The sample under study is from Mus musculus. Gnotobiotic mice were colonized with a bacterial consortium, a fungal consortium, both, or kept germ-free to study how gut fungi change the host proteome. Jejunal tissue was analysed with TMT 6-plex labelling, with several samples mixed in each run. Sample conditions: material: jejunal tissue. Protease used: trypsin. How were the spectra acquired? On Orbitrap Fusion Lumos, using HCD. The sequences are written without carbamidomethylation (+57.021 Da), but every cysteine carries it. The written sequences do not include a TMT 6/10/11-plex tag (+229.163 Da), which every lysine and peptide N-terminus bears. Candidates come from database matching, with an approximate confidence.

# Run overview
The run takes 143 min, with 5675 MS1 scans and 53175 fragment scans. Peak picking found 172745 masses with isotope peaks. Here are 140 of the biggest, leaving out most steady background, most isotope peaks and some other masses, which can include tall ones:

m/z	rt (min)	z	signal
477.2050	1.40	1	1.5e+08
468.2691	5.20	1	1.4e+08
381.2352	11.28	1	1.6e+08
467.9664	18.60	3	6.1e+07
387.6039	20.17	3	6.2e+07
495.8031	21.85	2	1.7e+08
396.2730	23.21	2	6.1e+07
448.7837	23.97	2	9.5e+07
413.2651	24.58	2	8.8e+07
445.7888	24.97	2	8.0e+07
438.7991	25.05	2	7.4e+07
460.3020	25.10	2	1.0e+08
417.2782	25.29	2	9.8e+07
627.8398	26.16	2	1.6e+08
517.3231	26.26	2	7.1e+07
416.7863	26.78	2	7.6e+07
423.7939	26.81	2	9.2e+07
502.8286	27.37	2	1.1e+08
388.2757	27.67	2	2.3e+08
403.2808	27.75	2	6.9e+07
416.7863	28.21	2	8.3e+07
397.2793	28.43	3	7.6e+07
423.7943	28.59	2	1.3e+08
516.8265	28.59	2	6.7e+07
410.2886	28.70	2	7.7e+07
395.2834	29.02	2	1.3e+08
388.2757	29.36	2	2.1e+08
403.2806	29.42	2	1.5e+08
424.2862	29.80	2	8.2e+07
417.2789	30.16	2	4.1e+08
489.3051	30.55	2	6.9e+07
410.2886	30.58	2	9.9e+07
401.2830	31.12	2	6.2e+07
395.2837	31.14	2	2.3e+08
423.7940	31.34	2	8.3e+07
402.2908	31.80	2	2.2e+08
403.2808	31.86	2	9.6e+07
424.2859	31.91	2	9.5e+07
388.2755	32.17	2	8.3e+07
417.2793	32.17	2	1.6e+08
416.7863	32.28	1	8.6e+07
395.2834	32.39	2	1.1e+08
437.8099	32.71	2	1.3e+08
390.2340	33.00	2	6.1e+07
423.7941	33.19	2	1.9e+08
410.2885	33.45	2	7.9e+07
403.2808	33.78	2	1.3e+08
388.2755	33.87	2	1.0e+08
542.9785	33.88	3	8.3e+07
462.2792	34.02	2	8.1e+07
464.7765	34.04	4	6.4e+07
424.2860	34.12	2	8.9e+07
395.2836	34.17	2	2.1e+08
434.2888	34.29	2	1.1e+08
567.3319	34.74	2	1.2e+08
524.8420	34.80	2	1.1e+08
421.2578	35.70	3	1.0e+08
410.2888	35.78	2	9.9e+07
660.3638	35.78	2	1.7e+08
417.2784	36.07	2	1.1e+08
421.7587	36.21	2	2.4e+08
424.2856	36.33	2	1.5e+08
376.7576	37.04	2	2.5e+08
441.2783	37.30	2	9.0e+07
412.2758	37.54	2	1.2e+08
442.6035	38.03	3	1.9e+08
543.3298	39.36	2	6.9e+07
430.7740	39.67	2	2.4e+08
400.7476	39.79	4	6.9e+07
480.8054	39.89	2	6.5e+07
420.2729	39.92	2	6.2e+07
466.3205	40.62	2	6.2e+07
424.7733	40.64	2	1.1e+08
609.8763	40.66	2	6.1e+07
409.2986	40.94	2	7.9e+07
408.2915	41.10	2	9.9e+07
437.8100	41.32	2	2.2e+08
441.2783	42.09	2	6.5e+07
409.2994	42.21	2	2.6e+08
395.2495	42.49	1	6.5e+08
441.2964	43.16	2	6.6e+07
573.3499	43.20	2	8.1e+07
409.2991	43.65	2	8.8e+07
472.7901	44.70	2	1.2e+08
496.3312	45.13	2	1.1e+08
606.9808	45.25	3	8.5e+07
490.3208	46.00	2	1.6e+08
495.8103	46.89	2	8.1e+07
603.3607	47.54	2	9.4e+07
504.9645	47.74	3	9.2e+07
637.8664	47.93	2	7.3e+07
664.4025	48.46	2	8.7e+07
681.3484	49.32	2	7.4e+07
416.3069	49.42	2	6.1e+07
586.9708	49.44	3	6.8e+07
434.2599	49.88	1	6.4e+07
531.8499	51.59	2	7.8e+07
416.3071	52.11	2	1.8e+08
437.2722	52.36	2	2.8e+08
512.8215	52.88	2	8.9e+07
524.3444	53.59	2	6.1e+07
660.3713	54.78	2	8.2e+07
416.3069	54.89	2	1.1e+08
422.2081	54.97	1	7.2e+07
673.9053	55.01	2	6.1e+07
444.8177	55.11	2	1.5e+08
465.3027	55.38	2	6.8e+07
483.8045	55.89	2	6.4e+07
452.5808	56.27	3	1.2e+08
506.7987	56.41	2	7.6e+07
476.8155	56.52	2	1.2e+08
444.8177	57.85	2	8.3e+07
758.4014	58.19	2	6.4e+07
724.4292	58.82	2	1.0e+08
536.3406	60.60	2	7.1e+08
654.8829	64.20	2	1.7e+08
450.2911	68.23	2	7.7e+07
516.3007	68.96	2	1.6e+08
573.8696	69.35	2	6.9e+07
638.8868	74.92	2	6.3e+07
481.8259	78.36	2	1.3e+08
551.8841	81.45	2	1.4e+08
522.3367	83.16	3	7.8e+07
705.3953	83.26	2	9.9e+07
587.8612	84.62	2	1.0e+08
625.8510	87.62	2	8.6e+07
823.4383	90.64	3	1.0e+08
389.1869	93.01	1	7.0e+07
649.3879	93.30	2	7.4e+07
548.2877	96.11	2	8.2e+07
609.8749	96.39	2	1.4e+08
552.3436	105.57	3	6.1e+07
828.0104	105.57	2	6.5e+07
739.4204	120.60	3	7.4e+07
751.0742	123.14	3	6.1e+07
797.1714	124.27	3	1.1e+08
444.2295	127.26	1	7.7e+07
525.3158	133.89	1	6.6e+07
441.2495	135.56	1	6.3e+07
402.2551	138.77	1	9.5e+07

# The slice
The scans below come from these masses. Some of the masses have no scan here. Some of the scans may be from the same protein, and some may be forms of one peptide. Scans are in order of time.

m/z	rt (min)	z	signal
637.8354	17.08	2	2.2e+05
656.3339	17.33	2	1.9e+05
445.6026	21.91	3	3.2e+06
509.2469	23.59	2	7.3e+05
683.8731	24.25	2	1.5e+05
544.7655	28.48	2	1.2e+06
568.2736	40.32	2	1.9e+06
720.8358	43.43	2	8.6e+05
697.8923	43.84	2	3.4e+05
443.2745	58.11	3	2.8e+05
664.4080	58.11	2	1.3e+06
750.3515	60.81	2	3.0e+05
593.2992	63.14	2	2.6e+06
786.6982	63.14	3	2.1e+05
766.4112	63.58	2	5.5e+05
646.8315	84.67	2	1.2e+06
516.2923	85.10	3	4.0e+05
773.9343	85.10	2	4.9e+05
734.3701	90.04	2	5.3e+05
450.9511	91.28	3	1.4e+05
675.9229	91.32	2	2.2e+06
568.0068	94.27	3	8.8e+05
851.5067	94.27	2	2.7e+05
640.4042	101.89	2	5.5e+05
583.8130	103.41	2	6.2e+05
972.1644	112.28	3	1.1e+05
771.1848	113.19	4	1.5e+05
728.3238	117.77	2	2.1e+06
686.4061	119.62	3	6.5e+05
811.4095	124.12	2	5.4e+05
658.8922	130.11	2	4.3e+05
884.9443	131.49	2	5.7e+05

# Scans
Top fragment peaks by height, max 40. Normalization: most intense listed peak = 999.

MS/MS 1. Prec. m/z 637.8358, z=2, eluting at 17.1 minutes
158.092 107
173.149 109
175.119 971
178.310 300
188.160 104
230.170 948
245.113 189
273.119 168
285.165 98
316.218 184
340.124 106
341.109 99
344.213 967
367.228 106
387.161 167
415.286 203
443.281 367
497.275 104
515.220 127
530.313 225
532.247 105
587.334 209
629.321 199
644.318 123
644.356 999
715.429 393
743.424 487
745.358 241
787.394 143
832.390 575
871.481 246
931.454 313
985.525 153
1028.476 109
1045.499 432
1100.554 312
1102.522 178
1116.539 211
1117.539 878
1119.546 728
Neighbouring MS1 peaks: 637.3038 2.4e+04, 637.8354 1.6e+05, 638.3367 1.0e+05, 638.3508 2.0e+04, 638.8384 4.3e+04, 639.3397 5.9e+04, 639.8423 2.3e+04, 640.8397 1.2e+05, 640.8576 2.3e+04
Marked peaks: [(175.119, "y1"), (532.247, "y4"), (745.358, "y7"), (832.390, "y8"), (931.454, "y9"), (344.213, "b1"), (443.281, "b2"), (530.313, "b3"), (587.334, "b4"), (644.356, "b5"), (743.424, "b6"), (871.481, "b7"), (985.525, "b8"), (1100.554, "b9"), (158.092, "y1-17"), (273.119, "y2-17"), (387.161, "y3-17"), (515.220, "y4-17"), (316.218, "a1"), (415.286, "a2"), (715.429, "a6"), (629.321, "precursor-17(2+)"), (230.170, "whole tag")]
Proposed peptides:
1) NVSGGVQNDR: secure, 99%
Source protein: Mitochondrial Rho GTPase 2 (Rhot2, Q8JZN7)

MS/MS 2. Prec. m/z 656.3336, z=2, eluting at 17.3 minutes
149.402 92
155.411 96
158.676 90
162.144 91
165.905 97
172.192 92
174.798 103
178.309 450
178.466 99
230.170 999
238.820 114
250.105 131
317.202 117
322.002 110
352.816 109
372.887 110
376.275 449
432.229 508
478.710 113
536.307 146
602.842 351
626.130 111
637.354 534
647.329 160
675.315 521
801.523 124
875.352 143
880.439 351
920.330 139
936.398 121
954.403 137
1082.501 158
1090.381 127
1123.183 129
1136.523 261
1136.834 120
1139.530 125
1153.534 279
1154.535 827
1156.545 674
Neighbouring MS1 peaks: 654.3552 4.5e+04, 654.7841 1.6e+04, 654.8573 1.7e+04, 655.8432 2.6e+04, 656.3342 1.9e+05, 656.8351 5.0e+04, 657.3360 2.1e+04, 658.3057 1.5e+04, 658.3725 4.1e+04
Marked peaks: no ion series assigned
Proposed peptides: no reliable match

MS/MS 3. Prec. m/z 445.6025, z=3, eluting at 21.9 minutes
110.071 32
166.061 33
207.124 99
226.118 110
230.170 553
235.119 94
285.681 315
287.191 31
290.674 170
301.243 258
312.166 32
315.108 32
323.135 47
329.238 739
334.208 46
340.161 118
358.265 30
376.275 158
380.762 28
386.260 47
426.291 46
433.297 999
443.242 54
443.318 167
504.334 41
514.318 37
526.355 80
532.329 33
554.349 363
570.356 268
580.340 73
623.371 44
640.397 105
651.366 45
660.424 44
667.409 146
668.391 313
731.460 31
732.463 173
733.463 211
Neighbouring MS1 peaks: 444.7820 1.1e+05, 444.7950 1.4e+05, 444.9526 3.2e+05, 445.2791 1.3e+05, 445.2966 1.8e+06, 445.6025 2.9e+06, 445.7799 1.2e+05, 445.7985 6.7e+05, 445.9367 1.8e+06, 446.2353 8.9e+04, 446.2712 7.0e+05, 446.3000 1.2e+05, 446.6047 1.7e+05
Marked peaks: [(376.275, "y1"), (433.297, "y2"), (570.356, "y3"), (285.681, "y3(2+)"), (667.409, "y4"), (334.208, "y4(2+)"), (329.238, "b1"), (426.291, "b2"), (554.349, "b3"), (668.391, "b4"), (358.265, "y1-18"), (651.366, "b4-17"), (443.242, "b6-17(2+)"), (301.243, "a1"), (526.355, "a3"), (640.397, "a4"), (207.124, "internal PH-28"), (226.118, "internal PQ"), (235.119, "internal PH"), (340.161, "internal PQN"), (110.071, "immonium H"), (230.170, "whole tag")]
Proposed peptides:
1) VPQNPHGK: secure, 99%
Source protein: Nucleolin (Ncl, P09405)

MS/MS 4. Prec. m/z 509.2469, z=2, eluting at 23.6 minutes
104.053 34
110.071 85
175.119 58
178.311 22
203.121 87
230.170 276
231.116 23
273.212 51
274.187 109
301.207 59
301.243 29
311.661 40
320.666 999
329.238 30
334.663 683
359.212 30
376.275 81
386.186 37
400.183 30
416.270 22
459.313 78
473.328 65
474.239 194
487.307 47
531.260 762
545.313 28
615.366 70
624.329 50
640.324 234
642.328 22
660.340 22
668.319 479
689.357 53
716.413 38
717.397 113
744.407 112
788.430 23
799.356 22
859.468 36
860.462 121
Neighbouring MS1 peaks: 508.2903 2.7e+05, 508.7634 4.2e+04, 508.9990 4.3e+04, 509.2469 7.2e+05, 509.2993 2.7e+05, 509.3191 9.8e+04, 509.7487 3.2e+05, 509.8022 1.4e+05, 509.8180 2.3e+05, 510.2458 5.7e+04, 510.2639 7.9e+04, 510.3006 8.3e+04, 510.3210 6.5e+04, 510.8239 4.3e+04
Marked peaks: [(359.212, "b1"), (474.239, "b2"), (531.260, "b3"), (668.319, "b4"), (334.663, "b4(2+)"), (799.356, "b5"), (400.183, "b5(2+)"), (640.324, "a4"), (203.121, "internal MV-28"), (231.116, "internal MV"), (104.053, "immonium M"), (110.071, "immonium H"), (230.170, "whole tag")]
Proposed peptides:
1) EDGHMVT: favoured, 70%
Source protein: Mitochondrial amidoxime reducing component 2 (Mtarc2, Q922Q1), if the peptide is right

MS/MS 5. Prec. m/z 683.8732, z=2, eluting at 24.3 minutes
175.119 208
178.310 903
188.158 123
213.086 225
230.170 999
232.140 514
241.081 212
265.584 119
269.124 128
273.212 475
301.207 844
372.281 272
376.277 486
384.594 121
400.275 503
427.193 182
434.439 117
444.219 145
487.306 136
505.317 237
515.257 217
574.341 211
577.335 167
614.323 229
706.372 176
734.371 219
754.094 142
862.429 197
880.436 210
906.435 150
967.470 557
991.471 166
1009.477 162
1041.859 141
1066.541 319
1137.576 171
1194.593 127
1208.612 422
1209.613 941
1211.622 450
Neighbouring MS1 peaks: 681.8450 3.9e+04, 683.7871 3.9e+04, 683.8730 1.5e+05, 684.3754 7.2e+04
Marked peaks: [(376.277, "y1"), (505.317, "y2"), (880.436, "y5"), (967.470, "y6"), (1066.541, "y7"), (301.207, "b1"), (400.275, "b2"), (487.306, "b3"), (574.341, "b4"), (734.371, "b5"), (862.429, "b6"), (991.471, "b7"), (273.212, "a1"), (372.281, "a2"), (706.372, "a5"), (230.170, "whole tag")]
Proposed peptides:
1) AVSSCQEK: secure, 99%
Source protein: Cation-independent mannose-6-phosphate receptor (Igf2r, Q07113)

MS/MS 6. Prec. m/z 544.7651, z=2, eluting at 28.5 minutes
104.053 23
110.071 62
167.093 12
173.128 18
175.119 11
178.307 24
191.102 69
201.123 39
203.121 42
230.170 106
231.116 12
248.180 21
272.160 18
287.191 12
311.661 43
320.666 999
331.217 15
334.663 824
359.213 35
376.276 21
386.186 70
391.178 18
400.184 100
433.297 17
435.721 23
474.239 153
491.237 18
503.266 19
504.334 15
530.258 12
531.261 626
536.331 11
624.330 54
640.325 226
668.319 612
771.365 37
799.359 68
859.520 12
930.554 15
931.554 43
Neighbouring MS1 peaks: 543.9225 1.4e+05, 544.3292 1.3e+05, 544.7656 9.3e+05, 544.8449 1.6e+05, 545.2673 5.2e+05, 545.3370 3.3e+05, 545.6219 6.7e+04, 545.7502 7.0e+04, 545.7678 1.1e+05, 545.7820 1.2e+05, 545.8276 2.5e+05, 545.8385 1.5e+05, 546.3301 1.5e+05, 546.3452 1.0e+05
Marked peaks: [(191.102, "y2"), (359.213, "b1"), (474.239, "b2"), (531.261, "b3"), (668.319, "b4"), (334.663, "b4(2+)"), (799.359, "b5"), (400.184, "b5(2+)"), (272.160, "y3-18"), (391.178, "b5-18(2+)"), (491.237, "b7-18(2+)"), (331.217, "a1"), (503.266, "a3"), (640.325, "a4"), (771.365, "a5"), (173.128, "internal VT-28"), (201.123, "internal VT"), (203.121, "internal MV-28"), (231.116, "internal MV"), (104.053, "immonium M"), (110.071, "immonium H"), (230.170, "whole tag")]
Proposed peptides:
1) EDGHMVTA: secure, 98%
Source protein: Mitochondrial amidoxime reducing component 2 (Mtarc2, Q922Q1)

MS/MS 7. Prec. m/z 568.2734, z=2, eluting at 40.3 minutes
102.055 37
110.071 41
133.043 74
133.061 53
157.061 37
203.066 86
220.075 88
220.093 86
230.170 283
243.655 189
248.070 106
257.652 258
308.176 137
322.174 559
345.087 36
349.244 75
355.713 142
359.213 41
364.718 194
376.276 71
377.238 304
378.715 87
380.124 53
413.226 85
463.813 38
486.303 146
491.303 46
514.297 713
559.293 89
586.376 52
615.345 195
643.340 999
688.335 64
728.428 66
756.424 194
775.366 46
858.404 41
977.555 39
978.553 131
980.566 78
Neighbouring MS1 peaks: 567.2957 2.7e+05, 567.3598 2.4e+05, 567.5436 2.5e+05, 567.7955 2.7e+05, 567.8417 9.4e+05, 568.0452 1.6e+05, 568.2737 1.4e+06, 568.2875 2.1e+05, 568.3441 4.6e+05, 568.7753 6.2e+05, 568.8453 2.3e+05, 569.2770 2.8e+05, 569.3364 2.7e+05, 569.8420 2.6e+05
Marked peaks: [(133.061, "y1"), (220.093, "y2"), (380.124, "y3"), (377.238, "b1"), (514.297, "b2"), (643.340, "b3"), (756.424, "b4"), (378.715, "b4(2+)"), (203.066, "y2-17"), (349.244, "a1"), (486.303, "a2"), (615.345, "a3"), (728.428, "a4"), (220.075, "internal CS-28"), (248.070, "internal CS"), (102.055, "immonium E"), (110.071, "immonium H"), (133.043, "immonium C(cam)"), (230.170, "whole tag")]
Proposed peptides:
1) FHEICSN: secure, 99%
Source protein: ADP-ribosylation factor-like protein 6-interacting protein 1 (Arl6ip1, Q9JKW0)

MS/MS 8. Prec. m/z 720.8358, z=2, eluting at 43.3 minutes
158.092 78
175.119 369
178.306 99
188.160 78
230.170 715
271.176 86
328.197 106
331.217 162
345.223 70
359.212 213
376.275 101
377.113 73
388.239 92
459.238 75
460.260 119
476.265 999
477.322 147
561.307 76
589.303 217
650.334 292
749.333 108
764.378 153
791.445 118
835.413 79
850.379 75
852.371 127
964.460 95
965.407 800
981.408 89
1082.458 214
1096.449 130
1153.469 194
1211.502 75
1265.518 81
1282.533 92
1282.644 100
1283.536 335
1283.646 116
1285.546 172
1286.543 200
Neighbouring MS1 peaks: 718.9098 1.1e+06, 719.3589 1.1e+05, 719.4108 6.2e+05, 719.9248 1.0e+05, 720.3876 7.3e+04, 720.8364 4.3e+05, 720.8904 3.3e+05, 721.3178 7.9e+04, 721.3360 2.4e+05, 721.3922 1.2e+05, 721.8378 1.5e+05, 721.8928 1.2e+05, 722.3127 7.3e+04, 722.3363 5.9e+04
Marked peaks: [(175.119, "y1"), (345.223, "y3"), (476.265, "y4"), (852.371, "y7"), (981.408, "y8"), (1082.458, "y9"), (359.212, "b1"), (460.260, "b2"), (589.303, "b3"), (749.333, "b4"), (850.379, "b5"), (965.407, "b6"), (1096.449, "b7"), (1153.469, "b8"), (158.092, "y1-17"), (271.176, "y2-17"), (328.197, "y3-17"), (459.238, "y4-17"), (331.217, "a1"), (561.307, "a3"), (377.113, "internal CTD"), (230.170, "whole tag")]
Proposed peptides:
1) ETECTDMGLR: secure, 99%
Source protein: Mitochondrial amidoxime reducing component 2 (Mtarc2, Q922Q1)

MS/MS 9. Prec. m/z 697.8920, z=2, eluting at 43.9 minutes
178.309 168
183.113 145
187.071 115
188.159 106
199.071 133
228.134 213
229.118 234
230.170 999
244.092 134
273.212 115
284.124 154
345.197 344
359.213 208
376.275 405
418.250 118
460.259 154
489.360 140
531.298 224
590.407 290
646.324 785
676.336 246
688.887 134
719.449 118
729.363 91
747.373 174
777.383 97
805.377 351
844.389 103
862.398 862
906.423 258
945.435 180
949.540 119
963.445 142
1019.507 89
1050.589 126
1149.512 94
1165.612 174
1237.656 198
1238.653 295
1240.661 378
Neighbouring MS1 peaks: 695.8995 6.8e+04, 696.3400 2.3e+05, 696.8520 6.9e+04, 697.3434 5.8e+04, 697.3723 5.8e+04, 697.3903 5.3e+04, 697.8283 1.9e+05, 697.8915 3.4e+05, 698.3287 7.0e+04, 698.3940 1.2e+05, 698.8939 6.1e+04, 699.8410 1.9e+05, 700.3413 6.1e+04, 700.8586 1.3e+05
Marked peaks: [(376.275, "y1"), (489.360, "y2"), (590.407, "y3"), (719.449, "y4"), (949.540, "y6"), (1050.589, "y7"), (345.197, "b1"), (676.336, "b4"), (805.377, "b5"), (906.423, "b6"), (1019.507, "b7"), (418.250, "a2"), (777.383, "a5"), (688.887, "precursor-18(2+)"), (230.170, "whole tag")]
Proposed peptides:
1) DTTEETLK: secure, 99%
Source protein: Nucleolin (Ncl, P09405)

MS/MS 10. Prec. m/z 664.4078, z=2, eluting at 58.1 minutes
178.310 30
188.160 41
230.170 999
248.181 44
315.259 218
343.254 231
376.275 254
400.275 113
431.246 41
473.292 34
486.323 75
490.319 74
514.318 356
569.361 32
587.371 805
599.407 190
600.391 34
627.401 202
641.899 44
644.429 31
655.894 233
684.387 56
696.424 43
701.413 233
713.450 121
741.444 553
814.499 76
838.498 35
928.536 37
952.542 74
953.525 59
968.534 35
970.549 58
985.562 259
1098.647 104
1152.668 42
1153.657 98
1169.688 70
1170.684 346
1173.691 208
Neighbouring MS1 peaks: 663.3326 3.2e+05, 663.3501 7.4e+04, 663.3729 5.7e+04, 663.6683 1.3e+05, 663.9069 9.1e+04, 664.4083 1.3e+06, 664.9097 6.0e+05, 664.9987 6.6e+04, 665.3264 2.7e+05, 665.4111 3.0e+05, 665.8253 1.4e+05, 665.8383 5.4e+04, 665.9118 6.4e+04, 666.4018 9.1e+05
Marked peaks: [(376.275, "y1"), (490.319, "y2"), (587.371, "y3"), (701.413, "y4"), (814.499, "y5"), (928.536, "y6"), (985.562, "y7"), (343.254, "b1"), (400.275, "b2"), (514.318, "b3"), (627.401, "b4"), (741.444, "b5"), (838.498, "b6"), (952.542, "b7"), (473.292, "y2-17"), (569.361, "y3-18"), (684.387, "y4-17"), (968.534, "y7-17"), (315.259, "a1"), (486.323, "a3"), (599.407, "a4"), (713.450, "a5"), (655.894, "precursor-17(2+)"), (230.170, "whole tag")]
Proposed peptides:
1) IGNLNPNK: secure, 99%
Source protein: Nucleolin (Ncl, P09405)

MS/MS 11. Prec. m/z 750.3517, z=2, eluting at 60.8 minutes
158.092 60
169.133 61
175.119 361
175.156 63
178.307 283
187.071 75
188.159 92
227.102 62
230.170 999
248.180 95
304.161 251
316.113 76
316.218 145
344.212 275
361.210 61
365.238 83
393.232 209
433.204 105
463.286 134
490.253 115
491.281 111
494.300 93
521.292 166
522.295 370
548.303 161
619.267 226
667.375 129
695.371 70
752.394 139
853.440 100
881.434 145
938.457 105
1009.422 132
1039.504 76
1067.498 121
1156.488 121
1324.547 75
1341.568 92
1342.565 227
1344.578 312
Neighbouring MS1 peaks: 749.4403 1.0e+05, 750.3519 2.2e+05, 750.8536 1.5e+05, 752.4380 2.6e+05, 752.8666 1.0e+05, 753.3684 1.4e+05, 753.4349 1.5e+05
Marked peaks: [(175.119, "y1"), (304.161, "y2"), (433.204, "y3"), (619.267, "y5"), (1009.422, "y9"), (1156.488, "y10"), (344.212, "b1"), (491.281, "b2"), (548.303, "b3"), (695.371, "b4"), (752.394, "b5"), (881.434, "b6"), (938.457, "b7"), (1067.498, "b8"), (158.092, "y1-17"), (316.218, "a1"), (463.286, "a2"), (667.375, "a4"), (853.440, "a6"), (1039.504, "a8"), (187.071, "internal GE"), (316.113, "internal EGE"), (230.170, "whole tag")]
Proposed peptides:
1) NFGFGEGEEER: secure, 99%
Source protein: Solute carrier family 13 member 2 (Slc13a2, Q9ES88)

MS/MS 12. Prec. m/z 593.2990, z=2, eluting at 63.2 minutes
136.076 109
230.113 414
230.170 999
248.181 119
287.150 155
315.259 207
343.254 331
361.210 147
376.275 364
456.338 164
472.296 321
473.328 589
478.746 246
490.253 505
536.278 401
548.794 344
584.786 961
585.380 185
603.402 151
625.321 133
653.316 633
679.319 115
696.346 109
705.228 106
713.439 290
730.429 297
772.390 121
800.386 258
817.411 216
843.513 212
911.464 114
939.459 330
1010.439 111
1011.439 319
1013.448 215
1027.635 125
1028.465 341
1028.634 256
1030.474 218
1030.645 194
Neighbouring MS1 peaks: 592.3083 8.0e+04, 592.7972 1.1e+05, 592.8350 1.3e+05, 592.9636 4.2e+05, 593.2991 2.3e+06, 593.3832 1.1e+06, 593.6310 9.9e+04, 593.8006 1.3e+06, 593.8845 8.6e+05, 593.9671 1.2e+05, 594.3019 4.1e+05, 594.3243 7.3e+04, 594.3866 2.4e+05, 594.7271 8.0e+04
Marked peaks: [(230.113, "y2"), (696.346, "y5"), (361.210, "b1"), (490.253, "b2"), (653.316, "b3"), (800.386, "b4"), (478.746, "b5(2+)"), (679.319, "y5-17"), (939.459, "b5-17"), (625.321, "a3"), (772.390, "a4"), (584.786, "precursor-17(2+)"), (136.076, "immonium Y"), (230.170, "whole tag")]
Proposed peptides:
1) MEYFRPN: probable, 95%
Source protein: Mitochondrial amidoxime reducing component 2 (Mtarc2, Q922Q1)

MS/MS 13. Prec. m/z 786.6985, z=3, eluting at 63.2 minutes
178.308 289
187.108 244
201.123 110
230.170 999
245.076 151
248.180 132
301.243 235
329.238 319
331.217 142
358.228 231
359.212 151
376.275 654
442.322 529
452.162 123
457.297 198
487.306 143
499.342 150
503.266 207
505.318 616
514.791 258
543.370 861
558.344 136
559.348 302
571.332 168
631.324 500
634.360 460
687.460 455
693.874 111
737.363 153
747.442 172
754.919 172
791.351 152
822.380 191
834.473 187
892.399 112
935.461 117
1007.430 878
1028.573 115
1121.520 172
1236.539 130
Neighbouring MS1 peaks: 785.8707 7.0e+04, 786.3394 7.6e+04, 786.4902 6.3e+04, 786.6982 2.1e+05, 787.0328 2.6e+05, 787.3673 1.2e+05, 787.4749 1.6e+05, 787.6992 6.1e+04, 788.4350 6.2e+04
Marked peaks: [(376.275, "y1"), (505.318, "y2"), (634.360, "y3"), (747.442, "y4"), (834.473, "y5"), (359.212, "b1"), (503.266, "b3"), (631.324, "b4"), (791.351, "b5"), (892.399, "b6"), (1007.430, "b7"), (487.306, "y2-18"), (331.217, "a1"), (230.170, "whole tag")]
Proposed peptides:
1) ESGQCTDIDECSLEEK: secure, 99%
Source protein: Protein disulfide isomerase Creld2 (Creld2, Q9CYA0)

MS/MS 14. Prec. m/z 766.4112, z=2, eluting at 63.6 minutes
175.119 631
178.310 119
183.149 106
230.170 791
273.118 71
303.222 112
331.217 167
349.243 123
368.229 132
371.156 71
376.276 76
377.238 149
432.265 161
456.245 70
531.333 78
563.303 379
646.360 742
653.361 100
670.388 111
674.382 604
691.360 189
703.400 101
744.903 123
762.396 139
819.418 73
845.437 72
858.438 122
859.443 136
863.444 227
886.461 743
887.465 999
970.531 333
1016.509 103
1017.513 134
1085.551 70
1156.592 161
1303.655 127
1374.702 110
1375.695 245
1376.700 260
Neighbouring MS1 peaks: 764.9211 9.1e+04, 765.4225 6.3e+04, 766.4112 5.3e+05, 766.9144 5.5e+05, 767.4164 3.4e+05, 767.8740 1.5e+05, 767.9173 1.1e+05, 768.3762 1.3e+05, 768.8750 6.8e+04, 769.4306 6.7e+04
Marked peaks: [(175.119, "y1"), (674.382, "y6"), (886.461, "y8"), (331.217, "b1"), (432.265, "b2"), (531.333, "b3"), (646.360, "b4"), (858.438, "b6"), (1016.509, "b8"), (273.118, "y2-17"), (303.222, "a1"), (371.156, "internal PDTG"), (230.170, "whole tag")]
Proposed peptides:
1) TTVDPDTGIIDR: secure, 99%
Source protein: Mitochondrial amidoxime reducing component 2 (Mtarc2, Q922Q1)

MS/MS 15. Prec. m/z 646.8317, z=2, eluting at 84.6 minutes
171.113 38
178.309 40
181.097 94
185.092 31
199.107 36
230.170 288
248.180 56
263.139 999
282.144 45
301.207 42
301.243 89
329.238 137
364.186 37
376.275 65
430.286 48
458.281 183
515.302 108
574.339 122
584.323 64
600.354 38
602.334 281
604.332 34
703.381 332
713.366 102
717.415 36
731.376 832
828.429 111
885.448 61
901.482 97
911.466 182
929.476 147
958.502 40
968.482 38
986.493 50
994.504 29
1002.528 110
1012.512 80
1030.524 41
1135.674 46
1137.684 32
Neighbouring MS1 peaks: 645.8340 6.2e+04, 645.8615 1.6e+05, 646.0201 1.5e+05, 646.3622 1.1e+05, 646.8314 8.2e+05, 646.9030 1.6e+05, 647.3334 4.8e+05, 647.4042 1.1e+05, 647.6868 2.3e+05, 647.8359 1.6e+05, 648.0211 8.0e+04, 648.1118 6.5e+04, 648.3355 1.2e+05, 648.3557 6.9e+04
Marked peaks: [(263.139, "y2"), (364.186, "y3"), (329.238, "b1"), (458.281, "b2"), (515.302, "b3"), (602.334, "b4"), (731.376, "b5"), (828.429, "b6"), (929.476, "b7"), (1030.524, "b8"), (584.323, "b4-18"), (713.366, "b5-18"), (911.466, "b7-18"), (1012.512, "b8-18"), (301.243, "a1"), (430.286, "a2"), (574.339, "a4"), (703.381, "a5"), (901.482, "a7"), (1002.528, "a8"), (171.113, "internal PT-28"), (181.097, "internal PT-18"), (199.107, "internal PT"), (230.170, "whole tag")]
Proposed peptides:
1) VEGSEPTTPF: secure, 99%
Source protein: Nucleolin (Ncl, P09405)

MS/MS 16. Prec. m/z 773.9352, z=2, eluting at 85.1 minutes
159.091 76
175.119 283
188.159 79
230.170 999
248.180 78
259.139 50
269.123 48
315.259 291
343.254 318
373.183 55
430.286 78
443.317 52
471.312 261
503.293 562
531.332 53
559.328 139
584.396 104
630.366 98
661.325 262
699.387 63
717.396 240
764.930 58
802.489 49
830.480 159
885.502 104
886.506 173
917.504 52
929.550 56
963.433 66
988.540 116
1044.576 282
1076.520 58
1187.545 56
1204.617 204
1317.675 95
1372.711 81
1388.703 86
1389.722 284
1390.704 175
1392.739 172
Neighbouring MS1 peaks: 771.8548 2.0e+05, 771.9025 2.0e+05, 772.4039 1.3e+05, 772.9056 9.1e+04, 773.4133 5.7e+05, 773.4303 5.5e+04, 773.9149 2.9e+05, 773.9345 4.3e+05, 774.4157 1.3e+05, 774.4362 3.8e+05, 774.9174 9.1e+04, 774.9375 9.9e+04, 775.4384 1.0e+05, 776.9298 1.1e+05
Marked peaks: [(175.119, "y1"), (503.293, "y4"), (917.504, "y8"), (988.540, "y9"), (1204.617, "y11"), (343.254, "b1"), (430.286, "b2"), (559.328, "b3"), (630.366, "b4"), (717.396, "b5"), (830.480, "b6"), (929.550, "b7"), (1044.576, "b8"), (259.139, "y2-17"), (373.183, "y3-17"), (699.387, "b5-18"), (315.259, "a1"), (531.332, "a3"), (802.489, "a6"), (764.930, "precursor-18(2+)"), (230.170, "whole tag")]
Proposed peptides:
1) ISEASLVDLNTR: secure, 99%
Source protein: Mitochondrial amidoxime reducing component 2 (Mtarc2, Q922Q1)

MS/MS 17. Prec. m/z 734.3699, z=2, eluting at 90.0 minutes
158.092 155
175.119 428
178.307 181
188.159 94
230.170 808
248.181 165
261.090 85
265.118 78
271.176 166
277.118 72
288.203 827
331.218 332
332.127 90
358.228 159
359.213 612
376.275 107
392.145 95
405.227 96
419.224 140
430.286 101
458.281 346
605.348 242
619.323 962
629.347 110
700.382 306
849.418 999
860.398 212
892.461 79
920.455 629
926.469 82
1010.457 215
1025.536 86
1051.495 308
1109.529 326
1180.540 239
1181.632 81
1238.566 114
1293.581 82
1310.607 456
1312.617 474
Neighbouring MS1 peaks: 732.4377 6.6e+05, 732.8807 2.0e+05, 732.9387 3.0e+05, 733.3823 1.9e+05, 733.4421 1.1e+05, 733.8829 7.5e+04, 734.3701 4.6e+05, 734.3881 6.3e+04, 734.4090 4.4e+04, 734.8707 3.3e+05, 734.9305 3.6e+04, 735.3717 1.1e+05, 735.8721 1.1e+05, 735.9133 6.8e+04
Marked peaks: [(175.119, "y1"), (288.203, "y2"), (619.323, "y5"), (1010.457, "y8"), (1109.529, "y9"), (359.213, "b1"), (458.281, "b2"), (605.348, "b3"), (849.418, "b5"), (920.455, "b6"), (1051.495, "b7"), (1180.540, "b8"), (158.092, "y1-17"), (271.176, "y2-17"), (331.218, "a1"), (430.286, "a2"), (892.461, "a6"), (261.090, "internal ME"), (277.118, "internal FE"), (332.127, "internal AME"), (392.145, "internal FED"), (230.170, "whole tag")]
Proposed peptides:
1) EVFEDAMEIR: secure, 99%
Source protein: Nucleolin (Ncl, P09405)

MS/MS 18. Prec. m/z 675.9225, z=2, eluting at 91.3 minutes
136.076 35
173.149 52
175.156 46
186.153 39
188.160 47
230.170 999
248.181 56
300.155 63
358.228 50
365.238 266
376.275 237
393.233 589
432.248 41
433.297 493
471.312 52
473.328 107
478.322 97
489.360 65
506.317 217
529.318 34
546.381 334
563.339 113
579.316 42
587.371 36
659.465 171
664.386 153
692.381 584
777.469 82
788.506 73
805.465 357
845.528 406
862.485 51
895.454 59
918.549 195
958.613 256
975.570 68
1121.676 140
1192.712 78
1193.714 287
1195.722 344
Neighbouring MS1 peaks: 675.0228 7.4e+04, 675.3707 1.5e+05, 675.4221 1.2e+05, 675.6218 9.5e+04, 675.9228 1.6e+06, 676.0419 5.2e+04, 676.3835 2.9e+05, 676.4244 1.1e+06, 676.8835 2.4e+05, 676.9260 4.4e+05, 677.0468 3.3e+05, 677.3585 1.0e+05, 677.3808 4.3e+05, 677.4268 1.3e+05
Marked peaks: [(376.275, "y1"), (433.297, "y2"), (546.381, "y3"), (659.465, "y4"), (788.506, "y5"), (845.528, "y6"), (958.613, "y7"), (393.233, "b1"), (506.317, "b2"), (563.339, "b3"), (692.381, "b4"), (805.465, "b5"), (918.549, "b6"), (975.570, "b7"), (365.238, "a1"), (478.322, "a2"), (664.386, "a4"), (777.469, "a5"), (300.155, "internal IGE"), (136.076, "immonium Y"), (230.170, "whole tag")]
Proposed peptides:
1) YIGEIIGK: secure, 99%
Source protein: ATP synthase F(0) complex subunit g, mitochondrial (Atp5mg, Q9CPQ8)

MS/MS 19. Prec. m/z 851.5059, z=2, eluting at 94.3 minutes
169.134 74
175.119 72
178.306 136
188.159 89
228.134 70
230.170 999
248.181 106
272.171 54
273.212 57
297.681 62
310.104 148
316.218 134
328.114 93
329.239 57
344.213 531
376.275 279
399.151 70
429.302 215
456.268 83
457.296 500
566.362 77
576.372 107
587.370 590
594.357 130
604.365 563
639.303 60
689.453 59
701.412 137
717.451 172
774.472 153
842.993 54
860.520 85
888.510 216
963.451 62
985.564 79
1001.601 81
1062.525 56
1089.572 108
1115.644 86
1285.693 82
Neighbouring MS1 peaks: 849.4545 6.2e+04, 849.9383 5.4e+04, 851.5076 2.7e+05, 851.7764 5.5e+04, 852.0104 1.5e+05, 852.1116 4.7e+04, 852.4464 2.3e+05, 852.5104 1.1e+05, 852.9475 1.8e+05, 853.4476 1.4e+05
Compared with scan 10, the neutral mass is about 374.20 Da heavier. Recurring here: scan 10's y1, y3, y4 and y7. Shifted by that mass: scan 10's b1 to 717.451 (b4 here), b2 to 774.472 (b5 here), b3 to 888.510 (b6 here), b4 to 1001.601 (b7 here), b5 to 1115.644 (b8 here).
Marked peaks: [(376.275, "y1"), (587.370, "y3"), (701.412, "y4"), (985.564, "y7"), (344.213, "b1"), (457.296, "b2"), (604.365, "b3"), (717.451, "b4"), (774.472, "b5"), (888.510, "b6"), (1001.601, "b7"), (1115.644, "b8"), (316.218, "a1"), (429.302, "a2"), (576.372, "a3"), (689.453, "a4"), (860.520, "a6"), (842.993, "precursor-17(2+)"), (228.134, "internal NL"), (230.170, "whole tag")]
Proposed peptides:
1) NLFIGNLNPNK: secure, 99%
Source protein: Nucleolin (Ncl, P09405)

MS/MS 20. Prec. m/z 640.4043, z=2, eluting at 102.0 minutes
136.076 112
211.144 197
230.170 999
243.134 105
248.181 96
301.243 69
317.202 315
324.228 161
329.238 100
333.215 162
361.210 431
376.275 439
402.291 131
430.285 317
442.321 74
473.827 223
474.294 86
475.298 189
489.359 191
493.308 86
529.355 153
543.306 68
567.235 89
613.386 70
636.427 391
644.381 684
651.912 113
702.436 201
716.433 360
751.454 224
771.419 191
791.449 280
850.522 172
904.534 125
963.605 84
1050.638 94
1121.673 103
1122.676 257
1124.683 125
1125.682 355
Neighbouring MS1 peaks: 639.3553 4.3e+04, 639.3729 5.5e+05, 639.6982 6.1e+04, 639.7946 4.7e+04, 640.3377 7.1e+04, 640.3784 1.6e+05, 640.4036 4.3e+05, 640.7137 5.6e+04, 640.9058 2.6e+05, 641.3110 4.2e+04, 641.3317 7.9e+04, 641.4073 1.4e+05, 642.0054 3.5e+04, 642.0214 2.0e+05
Marked peaks: [(376.275, "y1"), (489.359, "y2"), (636.427, "y3"), (751.454, "y4"), (850.522, "y5"), (963.605, "y6"), (317.202, "b1"), (430.285, "b2"), (529.355, "b3"), (644.381, "b4"), (791.449, "b5"), (904.534, "b6"), (402.291, "a2"), (230.170, "whole tag")]
Proposed peptides:
1) SIVDFIK: probable, 90%
2) SLVDFLK: outside chance, 10%
The I/L forms fit the peaks equally well.
Source protein: Carboxypeptidase A2 (Cpa2, Q504N0) (or a close relative)

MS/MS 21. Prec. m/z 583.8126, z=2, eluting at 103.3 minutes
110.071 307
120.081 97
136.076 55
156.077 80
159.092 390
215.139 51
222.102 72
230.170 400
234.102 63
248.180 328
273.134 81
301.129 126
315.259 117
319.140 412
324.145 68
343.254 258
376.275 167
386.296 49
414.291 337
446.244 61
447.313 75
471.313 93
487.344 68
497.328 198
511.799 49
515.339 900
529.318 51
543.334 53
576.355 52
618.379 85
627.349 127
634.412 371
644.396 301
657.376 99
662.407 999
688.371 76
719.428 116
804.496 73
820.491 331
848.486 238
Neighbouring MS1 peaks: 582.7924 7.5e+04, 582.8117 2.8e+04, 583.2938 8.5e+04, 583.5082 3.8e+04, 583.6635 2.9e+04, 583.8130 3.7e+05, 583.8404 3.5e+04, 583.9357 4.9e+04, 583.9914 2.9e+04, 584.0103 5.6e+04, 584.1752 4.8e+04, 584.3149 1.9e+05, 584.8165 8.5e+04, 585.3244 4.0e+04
Marked peaks: [(319.140, "y2"), (343.254, "b1"), (414.291, "b2"), (515.339, "b3"), (662.407, "b4"), (848.486, "b5"), (301.129, "y2-18"), (497.328, "b3-18"), (644.396, "b4-18"), (315.259, "a1"), (386.296, "a2"), (487.344, "a3"), (634.412, "a4"), (820.491, "a5"), (324.145, "internal WH"), (110.071, "immonium H"), (120.081, "immonium F"), (136.076, "immonium Y"), (159.092, "immonium W"), (230.170, "whole tag")]
Proposed peptides:
1) LATFWHY: probable, 95%
Source protein: ATP synthase F(0) complex subunit g, mitochondrial (Atp5mg, Q9CPQ8)

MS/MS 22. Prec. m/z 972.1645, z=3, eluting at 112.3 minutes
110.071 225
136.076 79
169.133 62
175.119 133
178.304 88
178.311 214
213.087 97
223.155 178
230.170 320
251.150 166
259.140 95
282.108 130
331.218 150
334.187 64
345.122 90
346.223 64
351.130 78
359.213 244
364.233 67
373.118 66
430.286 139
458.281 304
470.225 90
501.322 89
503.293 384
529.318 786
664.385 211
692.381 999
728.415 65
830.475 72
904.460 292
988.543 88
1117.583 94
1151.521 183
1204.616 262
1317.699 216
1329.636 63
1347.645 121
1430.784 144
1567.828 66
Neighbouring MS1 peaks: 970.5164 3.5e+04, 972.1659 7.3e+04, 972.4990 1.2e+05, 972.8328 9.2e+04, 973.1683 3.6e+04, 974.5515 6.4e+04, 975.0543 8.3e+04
Compared with scan 16, this peptide measures about 1367.62 Da heavier. Recurring here: scan 16's y1, y4, y9 and y11.
Marked peaks: [(175.119, "y1"), (503.293, "y4"), (830.475, "y7"), (988.543, "y9"), (1117.583, "y10"), (1204.616, "y11"), (1317.699, "y12"), (1430.784, "y13"), (359.213, "b1"), (458.281, "b2"), (529.318, "b3"), (692.381, "b4"), (904.460, "b6"), (1151.521, "b8"), (1347.645, "b10"), (259.140, "y2-17"), (1329.636, "b10-18"), (331.218, "a1"), (430.286, "a2"), (501.322, "a3"), (664.385, "a4"), (213.087, "internal PD"), (223.155, "internal HL-28"), (251.150, "internal HL"), (334.187, "internal PVH"), (345.122, "internal CSP"), (364.233, "internal HLI"), (373.118, "internal PDC"), (110.071, "immonium H"), (136.076, "immonium Y"), (230.170, "whole tag")]
Proposed peptides:
1) EVAYPDCSPVHLISEASLVDLNTR: secure, 99%
Source protein: Mitochondrial amidoxime reducing component 2 (Mtarc2, Q922Q1)

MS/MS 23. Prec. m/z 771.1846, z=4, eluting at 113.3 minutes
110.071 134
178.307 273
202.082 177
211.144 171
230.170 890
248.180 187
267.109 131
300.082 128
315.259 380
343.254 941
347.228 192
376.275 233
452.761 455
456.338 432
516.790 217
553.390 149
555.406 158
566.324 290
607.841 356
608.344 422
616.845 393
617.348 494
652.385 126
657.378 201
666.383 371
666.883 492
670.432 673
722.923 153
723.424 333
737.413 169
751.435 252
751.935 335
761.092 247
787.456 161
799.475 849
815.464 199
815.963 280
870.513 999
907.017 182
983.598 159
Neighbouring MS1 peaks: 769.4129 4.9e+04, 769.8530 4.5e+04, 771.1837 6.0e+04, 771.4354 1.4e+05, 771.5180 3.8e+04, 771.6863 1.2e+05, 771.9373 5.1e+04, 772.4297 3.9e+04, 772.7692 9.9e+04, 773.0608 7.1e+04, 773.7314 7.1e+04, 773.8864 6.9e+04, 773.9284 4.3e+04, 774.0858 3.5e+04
Marked peaks: no ion series assigned
Proposed peptides: no confident match

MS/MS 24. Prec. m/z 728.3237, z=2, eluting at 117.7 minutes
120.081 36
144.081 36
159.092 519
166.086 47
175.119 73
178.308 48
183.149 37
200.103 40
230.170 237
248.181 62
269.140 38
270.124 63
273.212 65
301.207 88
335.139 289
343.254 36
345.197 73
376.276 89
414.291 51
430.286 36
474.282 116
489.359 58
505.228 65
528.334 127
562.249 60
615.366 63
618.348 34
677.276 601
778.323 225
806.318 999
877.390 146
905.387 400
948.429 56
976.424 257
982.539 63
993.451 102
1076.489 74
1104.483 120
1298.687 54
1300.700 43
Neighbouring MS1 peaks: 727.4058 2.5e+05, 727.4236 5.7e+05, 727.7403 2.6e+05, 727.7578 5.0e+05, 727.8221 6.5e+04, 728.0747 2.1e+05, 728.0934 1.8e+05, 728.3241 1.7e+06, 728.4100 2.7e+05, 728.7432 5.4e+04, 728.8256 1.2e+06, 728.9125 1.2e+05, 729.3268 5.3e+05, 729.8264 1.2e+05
Marked peaks: [(166.086, "y1"), (345.197, "b1"), (505.228, "b2"), (562.249, "b3"), (677.276, "b4"), (806.318, "b5"), (905.387, "b6"), (976.424, "b7"), (1104.483, "b8"), (778.323, "a5"), (877.390, "a6"), (948.429, "a7"), (1076.489, "a8"), (200.103, "internal AQ"), (120.081, "immonium F"), (159.092, "immonium W"), (230.170, "whole tag")]
Proposed peptides:
1) DCGDEVAQWF: secure, 99%
Source protein: Mitochondrial amidoxime reducing component 2 (Mtarc2, Q922Q1)

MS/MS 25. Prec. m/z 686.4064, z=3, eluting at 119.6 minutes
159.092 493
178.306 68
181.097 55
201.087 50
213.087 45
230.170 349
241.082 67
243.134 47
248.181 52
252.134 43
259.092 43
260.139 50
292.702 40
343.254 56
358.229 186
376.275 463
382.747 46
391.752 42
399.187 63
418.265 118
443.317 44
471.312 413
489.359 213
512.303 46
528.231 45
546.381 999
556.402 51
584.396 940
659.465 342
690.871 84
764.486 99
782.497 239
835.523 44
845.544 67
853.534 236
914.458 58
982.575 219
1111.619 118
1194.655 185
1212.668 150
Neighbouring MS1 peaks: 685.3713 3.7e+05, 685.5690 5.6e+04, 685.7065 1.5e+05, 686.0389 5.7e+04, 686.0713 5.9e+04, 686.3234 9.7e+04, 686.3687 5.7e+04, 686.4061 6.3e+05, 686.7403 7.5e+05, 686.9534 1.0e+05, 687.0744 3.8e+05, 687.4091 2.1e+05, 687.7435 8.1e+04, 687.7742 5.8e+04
Marked peaks: [(376.275, "y1"), (489.359, "y2"), (546.381, "y3"), (659.465, "y4"), (845.544, "y5"), (358.229, "b1"), (471.312, "b2"), (584.396, "b3"), (782.497, "b5"), (853.534, "b6"), (982.575, "b7"), (1111.619, "b8"), (1212.668, "b9"), (764.486, "b5-18"), (835.523, "b6-18"), (1194.655, "b9-18"), (443.317, "a2"), (556.402, "a3"), (201.087, "internal AE"), (241.082, "internal EE-18"), (259.092, "internal EE"), (399.187, "internal PTAE"), (528.231, "internal PTAEE"), (159.092, "immonium W"), (230.170, "whole tag")]
Proposed peptides:
1) QILPTAEETWLGLK: probable, 90%
2) QIIPTAEETWLGLK: outside chance, 10%
The I/L forms fit the peaks equally well.
Source protein: Carboxypeptidase A2 (Cpa2, Q504N0) (or a close relative)

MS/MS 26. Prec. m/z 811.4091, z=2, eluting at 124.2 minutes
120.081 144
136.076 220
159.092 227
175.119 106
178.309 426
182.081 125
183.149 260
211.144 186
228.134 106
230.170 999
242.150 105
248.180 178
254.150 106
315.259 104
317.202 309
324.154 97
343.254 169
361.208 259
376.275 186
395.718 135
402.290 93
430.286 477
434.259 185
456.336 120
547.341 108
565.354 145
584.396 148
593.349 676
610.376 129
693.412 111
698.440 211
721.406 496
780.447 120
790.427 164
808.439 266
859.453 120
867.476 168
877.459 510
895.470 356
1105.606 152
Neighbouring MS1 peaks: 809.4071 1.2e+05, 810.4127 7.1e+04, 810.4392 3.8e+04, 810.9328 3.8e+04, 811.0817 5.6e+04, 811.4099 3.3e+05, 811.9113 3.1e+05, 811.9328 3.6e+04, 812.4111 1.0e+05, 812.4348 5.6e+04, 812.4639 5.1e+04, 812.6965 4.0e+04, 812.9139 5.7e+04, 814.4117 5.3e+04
Marked peaks: [(182.081, "y1"), (317.202, "b1"), (430.286, "b2"), (593.349, "b3"), (721.406, "b4"), (808.439, "b5"), (895.470, "b6"), (1105.606, "b8"), (790.427, "b5-18"), (877.459, "b6-18"), (402.290, "a2"), (565.354, "a3"), (693.412, "a4"), (780.447, "a5"), (867.476, "a6"), (183.149, "internal PL-28"), (211.144, "internal PL"), (120.081, "immonium F"), (136.076, "immonium Y"), (230.170, "whole tag")]
Proposed peptides:
1) SIYQSSPLFGMY: secure, 99%
Source protein: Mitochondrial amidoxime reducing component 2 (Mtarc2, Q922Q1)

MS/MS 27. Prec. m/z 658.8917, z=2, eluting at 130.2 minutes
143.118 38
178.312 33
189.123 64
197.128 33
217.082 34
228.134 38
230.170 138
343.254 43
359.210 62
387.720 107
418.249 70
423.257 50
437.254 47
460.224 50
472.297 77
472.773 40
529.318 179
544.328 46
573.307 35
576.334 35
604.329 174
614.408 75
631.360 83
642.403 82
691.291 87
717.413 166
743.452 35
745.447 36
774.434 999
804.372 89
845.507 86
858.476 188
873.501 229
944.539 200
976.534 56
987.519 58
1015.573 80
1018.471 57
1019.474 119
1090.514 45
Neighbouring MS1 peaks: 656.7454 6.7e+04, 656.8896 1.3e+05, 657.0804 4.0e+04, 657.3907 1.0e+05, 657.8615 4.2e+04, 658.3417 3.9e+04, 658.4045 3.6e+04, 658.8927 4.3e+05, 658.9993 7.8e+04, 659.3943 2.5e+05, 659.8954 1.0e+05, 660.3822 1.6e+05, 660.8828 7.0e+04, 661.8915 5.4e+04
Marked peaks: [(189.123, "y2"), (418.249, "b2"), (604.329, "b3"), (717.413, "b4"), (774.434, "b5"), (873.501, "b6"), (944.539, "b7"), (1015.573, "b8"), (576.334, "a3"), (845.507, "a6"), (228.134, "internal GVA"), (230.170, "whole tag")]
Proposed peptides:
1) STWLGVAALGL: secure, 99%
Source protein: Mitochondrial amidoxime reducing component 2 (Mtarc2, Q922Q1) (or a close relative)

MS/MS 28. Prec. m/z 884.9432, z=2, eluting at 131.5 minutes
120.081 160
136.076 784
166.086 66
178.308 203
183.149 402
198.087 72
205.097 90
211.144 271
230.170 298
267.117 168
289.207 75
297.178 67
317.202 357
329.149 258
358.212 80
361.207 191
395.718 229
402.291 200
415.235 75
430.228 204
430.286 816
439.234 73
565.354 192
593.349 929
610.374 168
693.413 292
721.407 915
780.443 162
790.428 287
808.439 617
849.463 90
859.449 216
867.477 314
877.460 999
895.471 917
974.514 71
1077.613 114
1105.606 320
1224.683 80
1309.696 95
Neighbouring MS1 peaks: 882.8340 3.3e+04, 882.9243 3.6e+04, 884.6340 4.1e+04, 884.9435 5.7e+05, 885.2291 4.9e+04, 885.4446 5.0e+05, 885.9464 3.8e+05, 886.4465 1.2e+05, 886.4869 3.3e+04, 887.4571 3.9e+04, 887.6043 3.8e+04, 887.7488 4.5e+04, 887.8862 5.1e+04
Against scan 26, the neutral mass is about 147.07 Da heavier. The peaks in common include that scan's b1, b2, b3, b4, b5, b6 and b8. Shifted by that mass: scan 26's y1 to 329.149 (y2 here).
Marked peaks: [(166.086, "y1"), (329.149, "y2"), (317.202, "b1"), (430.286, "b2"), (593.349, "b3"), (721.407, "b4"), (808.439, "b5"), (895.471, "b6"), (1105.606, "b8"), (1309.696, "b10"), (790.428, "b5-18"), (877.460, "b6-18"), (974.514, "b7-18"), (289.207, "a1"), (402.291, "a2"), (565.354, "a3"), (693.413, "a4"), (780.443, "a5"), (867.477, "a6"), (1077.613, "a8"), (183.149, "internal PL-28"), (205.097, "internal FG"), (211.144, "internal PL"), (358.212, "internal PLF"), (415.235, "internal PLFG"), (120.081, "immonium F"), (136.076, "immonium Y"), (230.170, "whole tag")]
Proposed peptides:
1) SIYQSSPLFGMYF: secure, 99%
Source protein: Mitochondrial amidoxime reducing component 2 (Mtarc2, Q922Q1)

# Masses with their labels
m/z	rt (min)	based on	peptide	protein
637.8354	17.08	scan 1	NVSGGVQNDR	Rhot2
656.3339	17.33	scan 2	unknown	-
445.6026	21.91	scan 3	VPQNPHGK	Ncl
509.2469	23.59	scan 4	EDGHMVT (uncertain)	Mtarc2, if the peptide is right
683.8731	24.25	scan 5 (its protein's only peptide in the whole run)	AVSSCQEK	Igf2r (rests on one peptide)
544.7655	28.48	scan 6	EDGHMVTA	Mtarc2
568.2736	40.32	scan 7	FHEICSN	Arl6ip1
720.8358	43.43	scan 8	ETECTDMGLR	Mtarc2
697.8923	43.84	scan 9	DTTEETLK	Ncl
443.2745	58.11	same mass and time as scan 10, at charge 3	IGNLNPNK	Ncl
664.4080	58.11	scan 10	IGNLNPNK	Ncl
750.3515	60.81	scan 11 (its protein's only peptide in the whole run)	NFGFGEGEEER	Slc13a2 (rests on one peptide)
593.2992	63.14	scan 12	MEYFRPN	Mtarc2
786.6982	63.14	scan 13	ESGQCTDIDECSLEEK	Creld2
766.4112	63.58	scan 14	TTVDPDTGIIDR	Mtarc2
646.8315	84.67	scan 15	VEGSEPTTPF	Ncl
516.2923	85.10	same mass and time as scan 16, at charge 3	ISEASLVDLNTR	Mtarc2
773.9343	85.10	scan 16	ISEASLVDLNTR	Mtarc2
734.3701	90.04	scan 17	EVFEDAMEIR	Ncl
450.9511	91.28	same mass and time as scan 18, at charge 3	YIGEIIGK	Atp5mg
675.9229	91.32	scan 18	YIGEIIGK	Atp5mg
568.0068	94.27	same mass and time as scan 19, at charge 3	NLFIGNLNPNK	Ncl
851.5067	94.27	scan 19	NLFIGNLNPNK	Ncl
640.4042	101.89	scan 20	SIVDFIK	Cpa2 (or a close relative)
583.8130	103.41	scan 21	LATFWHY	Atp5mg
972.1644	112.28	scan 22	EVAYPDCSPVHLISEASLVDLNTR	Mtarc2
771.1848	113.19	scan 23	unknown	-
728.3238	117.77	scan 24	DCGDEVAQWF	Mtarc2
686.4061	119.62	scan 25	QILPTAEETWLGLK	Cpa2 (or a close relative)
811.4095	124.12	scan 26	SIYQSSPLFGMY	Mtarc2
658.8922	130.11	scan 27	STWLGVAALGL	Mtarc2 (or a close relative)
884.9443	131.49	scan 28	SIYQSSPLFGMYF	Mtarc2

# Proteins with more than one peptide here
- Scans 3, 9, 10, 15, 17 and 19: 6 peptides of Nucleolin (Ncl, P09405). These scans cover residues 300-320, 413-422, 515-522 and 579-586 of its 707 residues.
- Scans 6, 8, 12, 14, 16, 22, 24, 26, 27 and 28: 10 peptides of Mitochondrial amidoxime reducing component 2 (Mtarc2, Q922Q1). These scans cover residues 20-30, 75-84, 98-105, 159-168, 205-228, 235-241, 277-288 and 307-319 of its 338 residues. 1 of the peptides could also come from a close relative. Scan 4 may belong here too.
- Scans 18 and 21: 2 peptides of ATP synthase F(0) complex subunit g, mitochondrial (Atp5mg, Q9CPQ8). These scans cover residues 27-33 and 88-95 of its 103 residues.
- Scans 20 and 25: 2 peptides of Carboxypeptidase A2 (Cpa2, Q504N0). These scans cover residues 286-292 and 393-406 of its 417 residues. Each could also come from a close relative.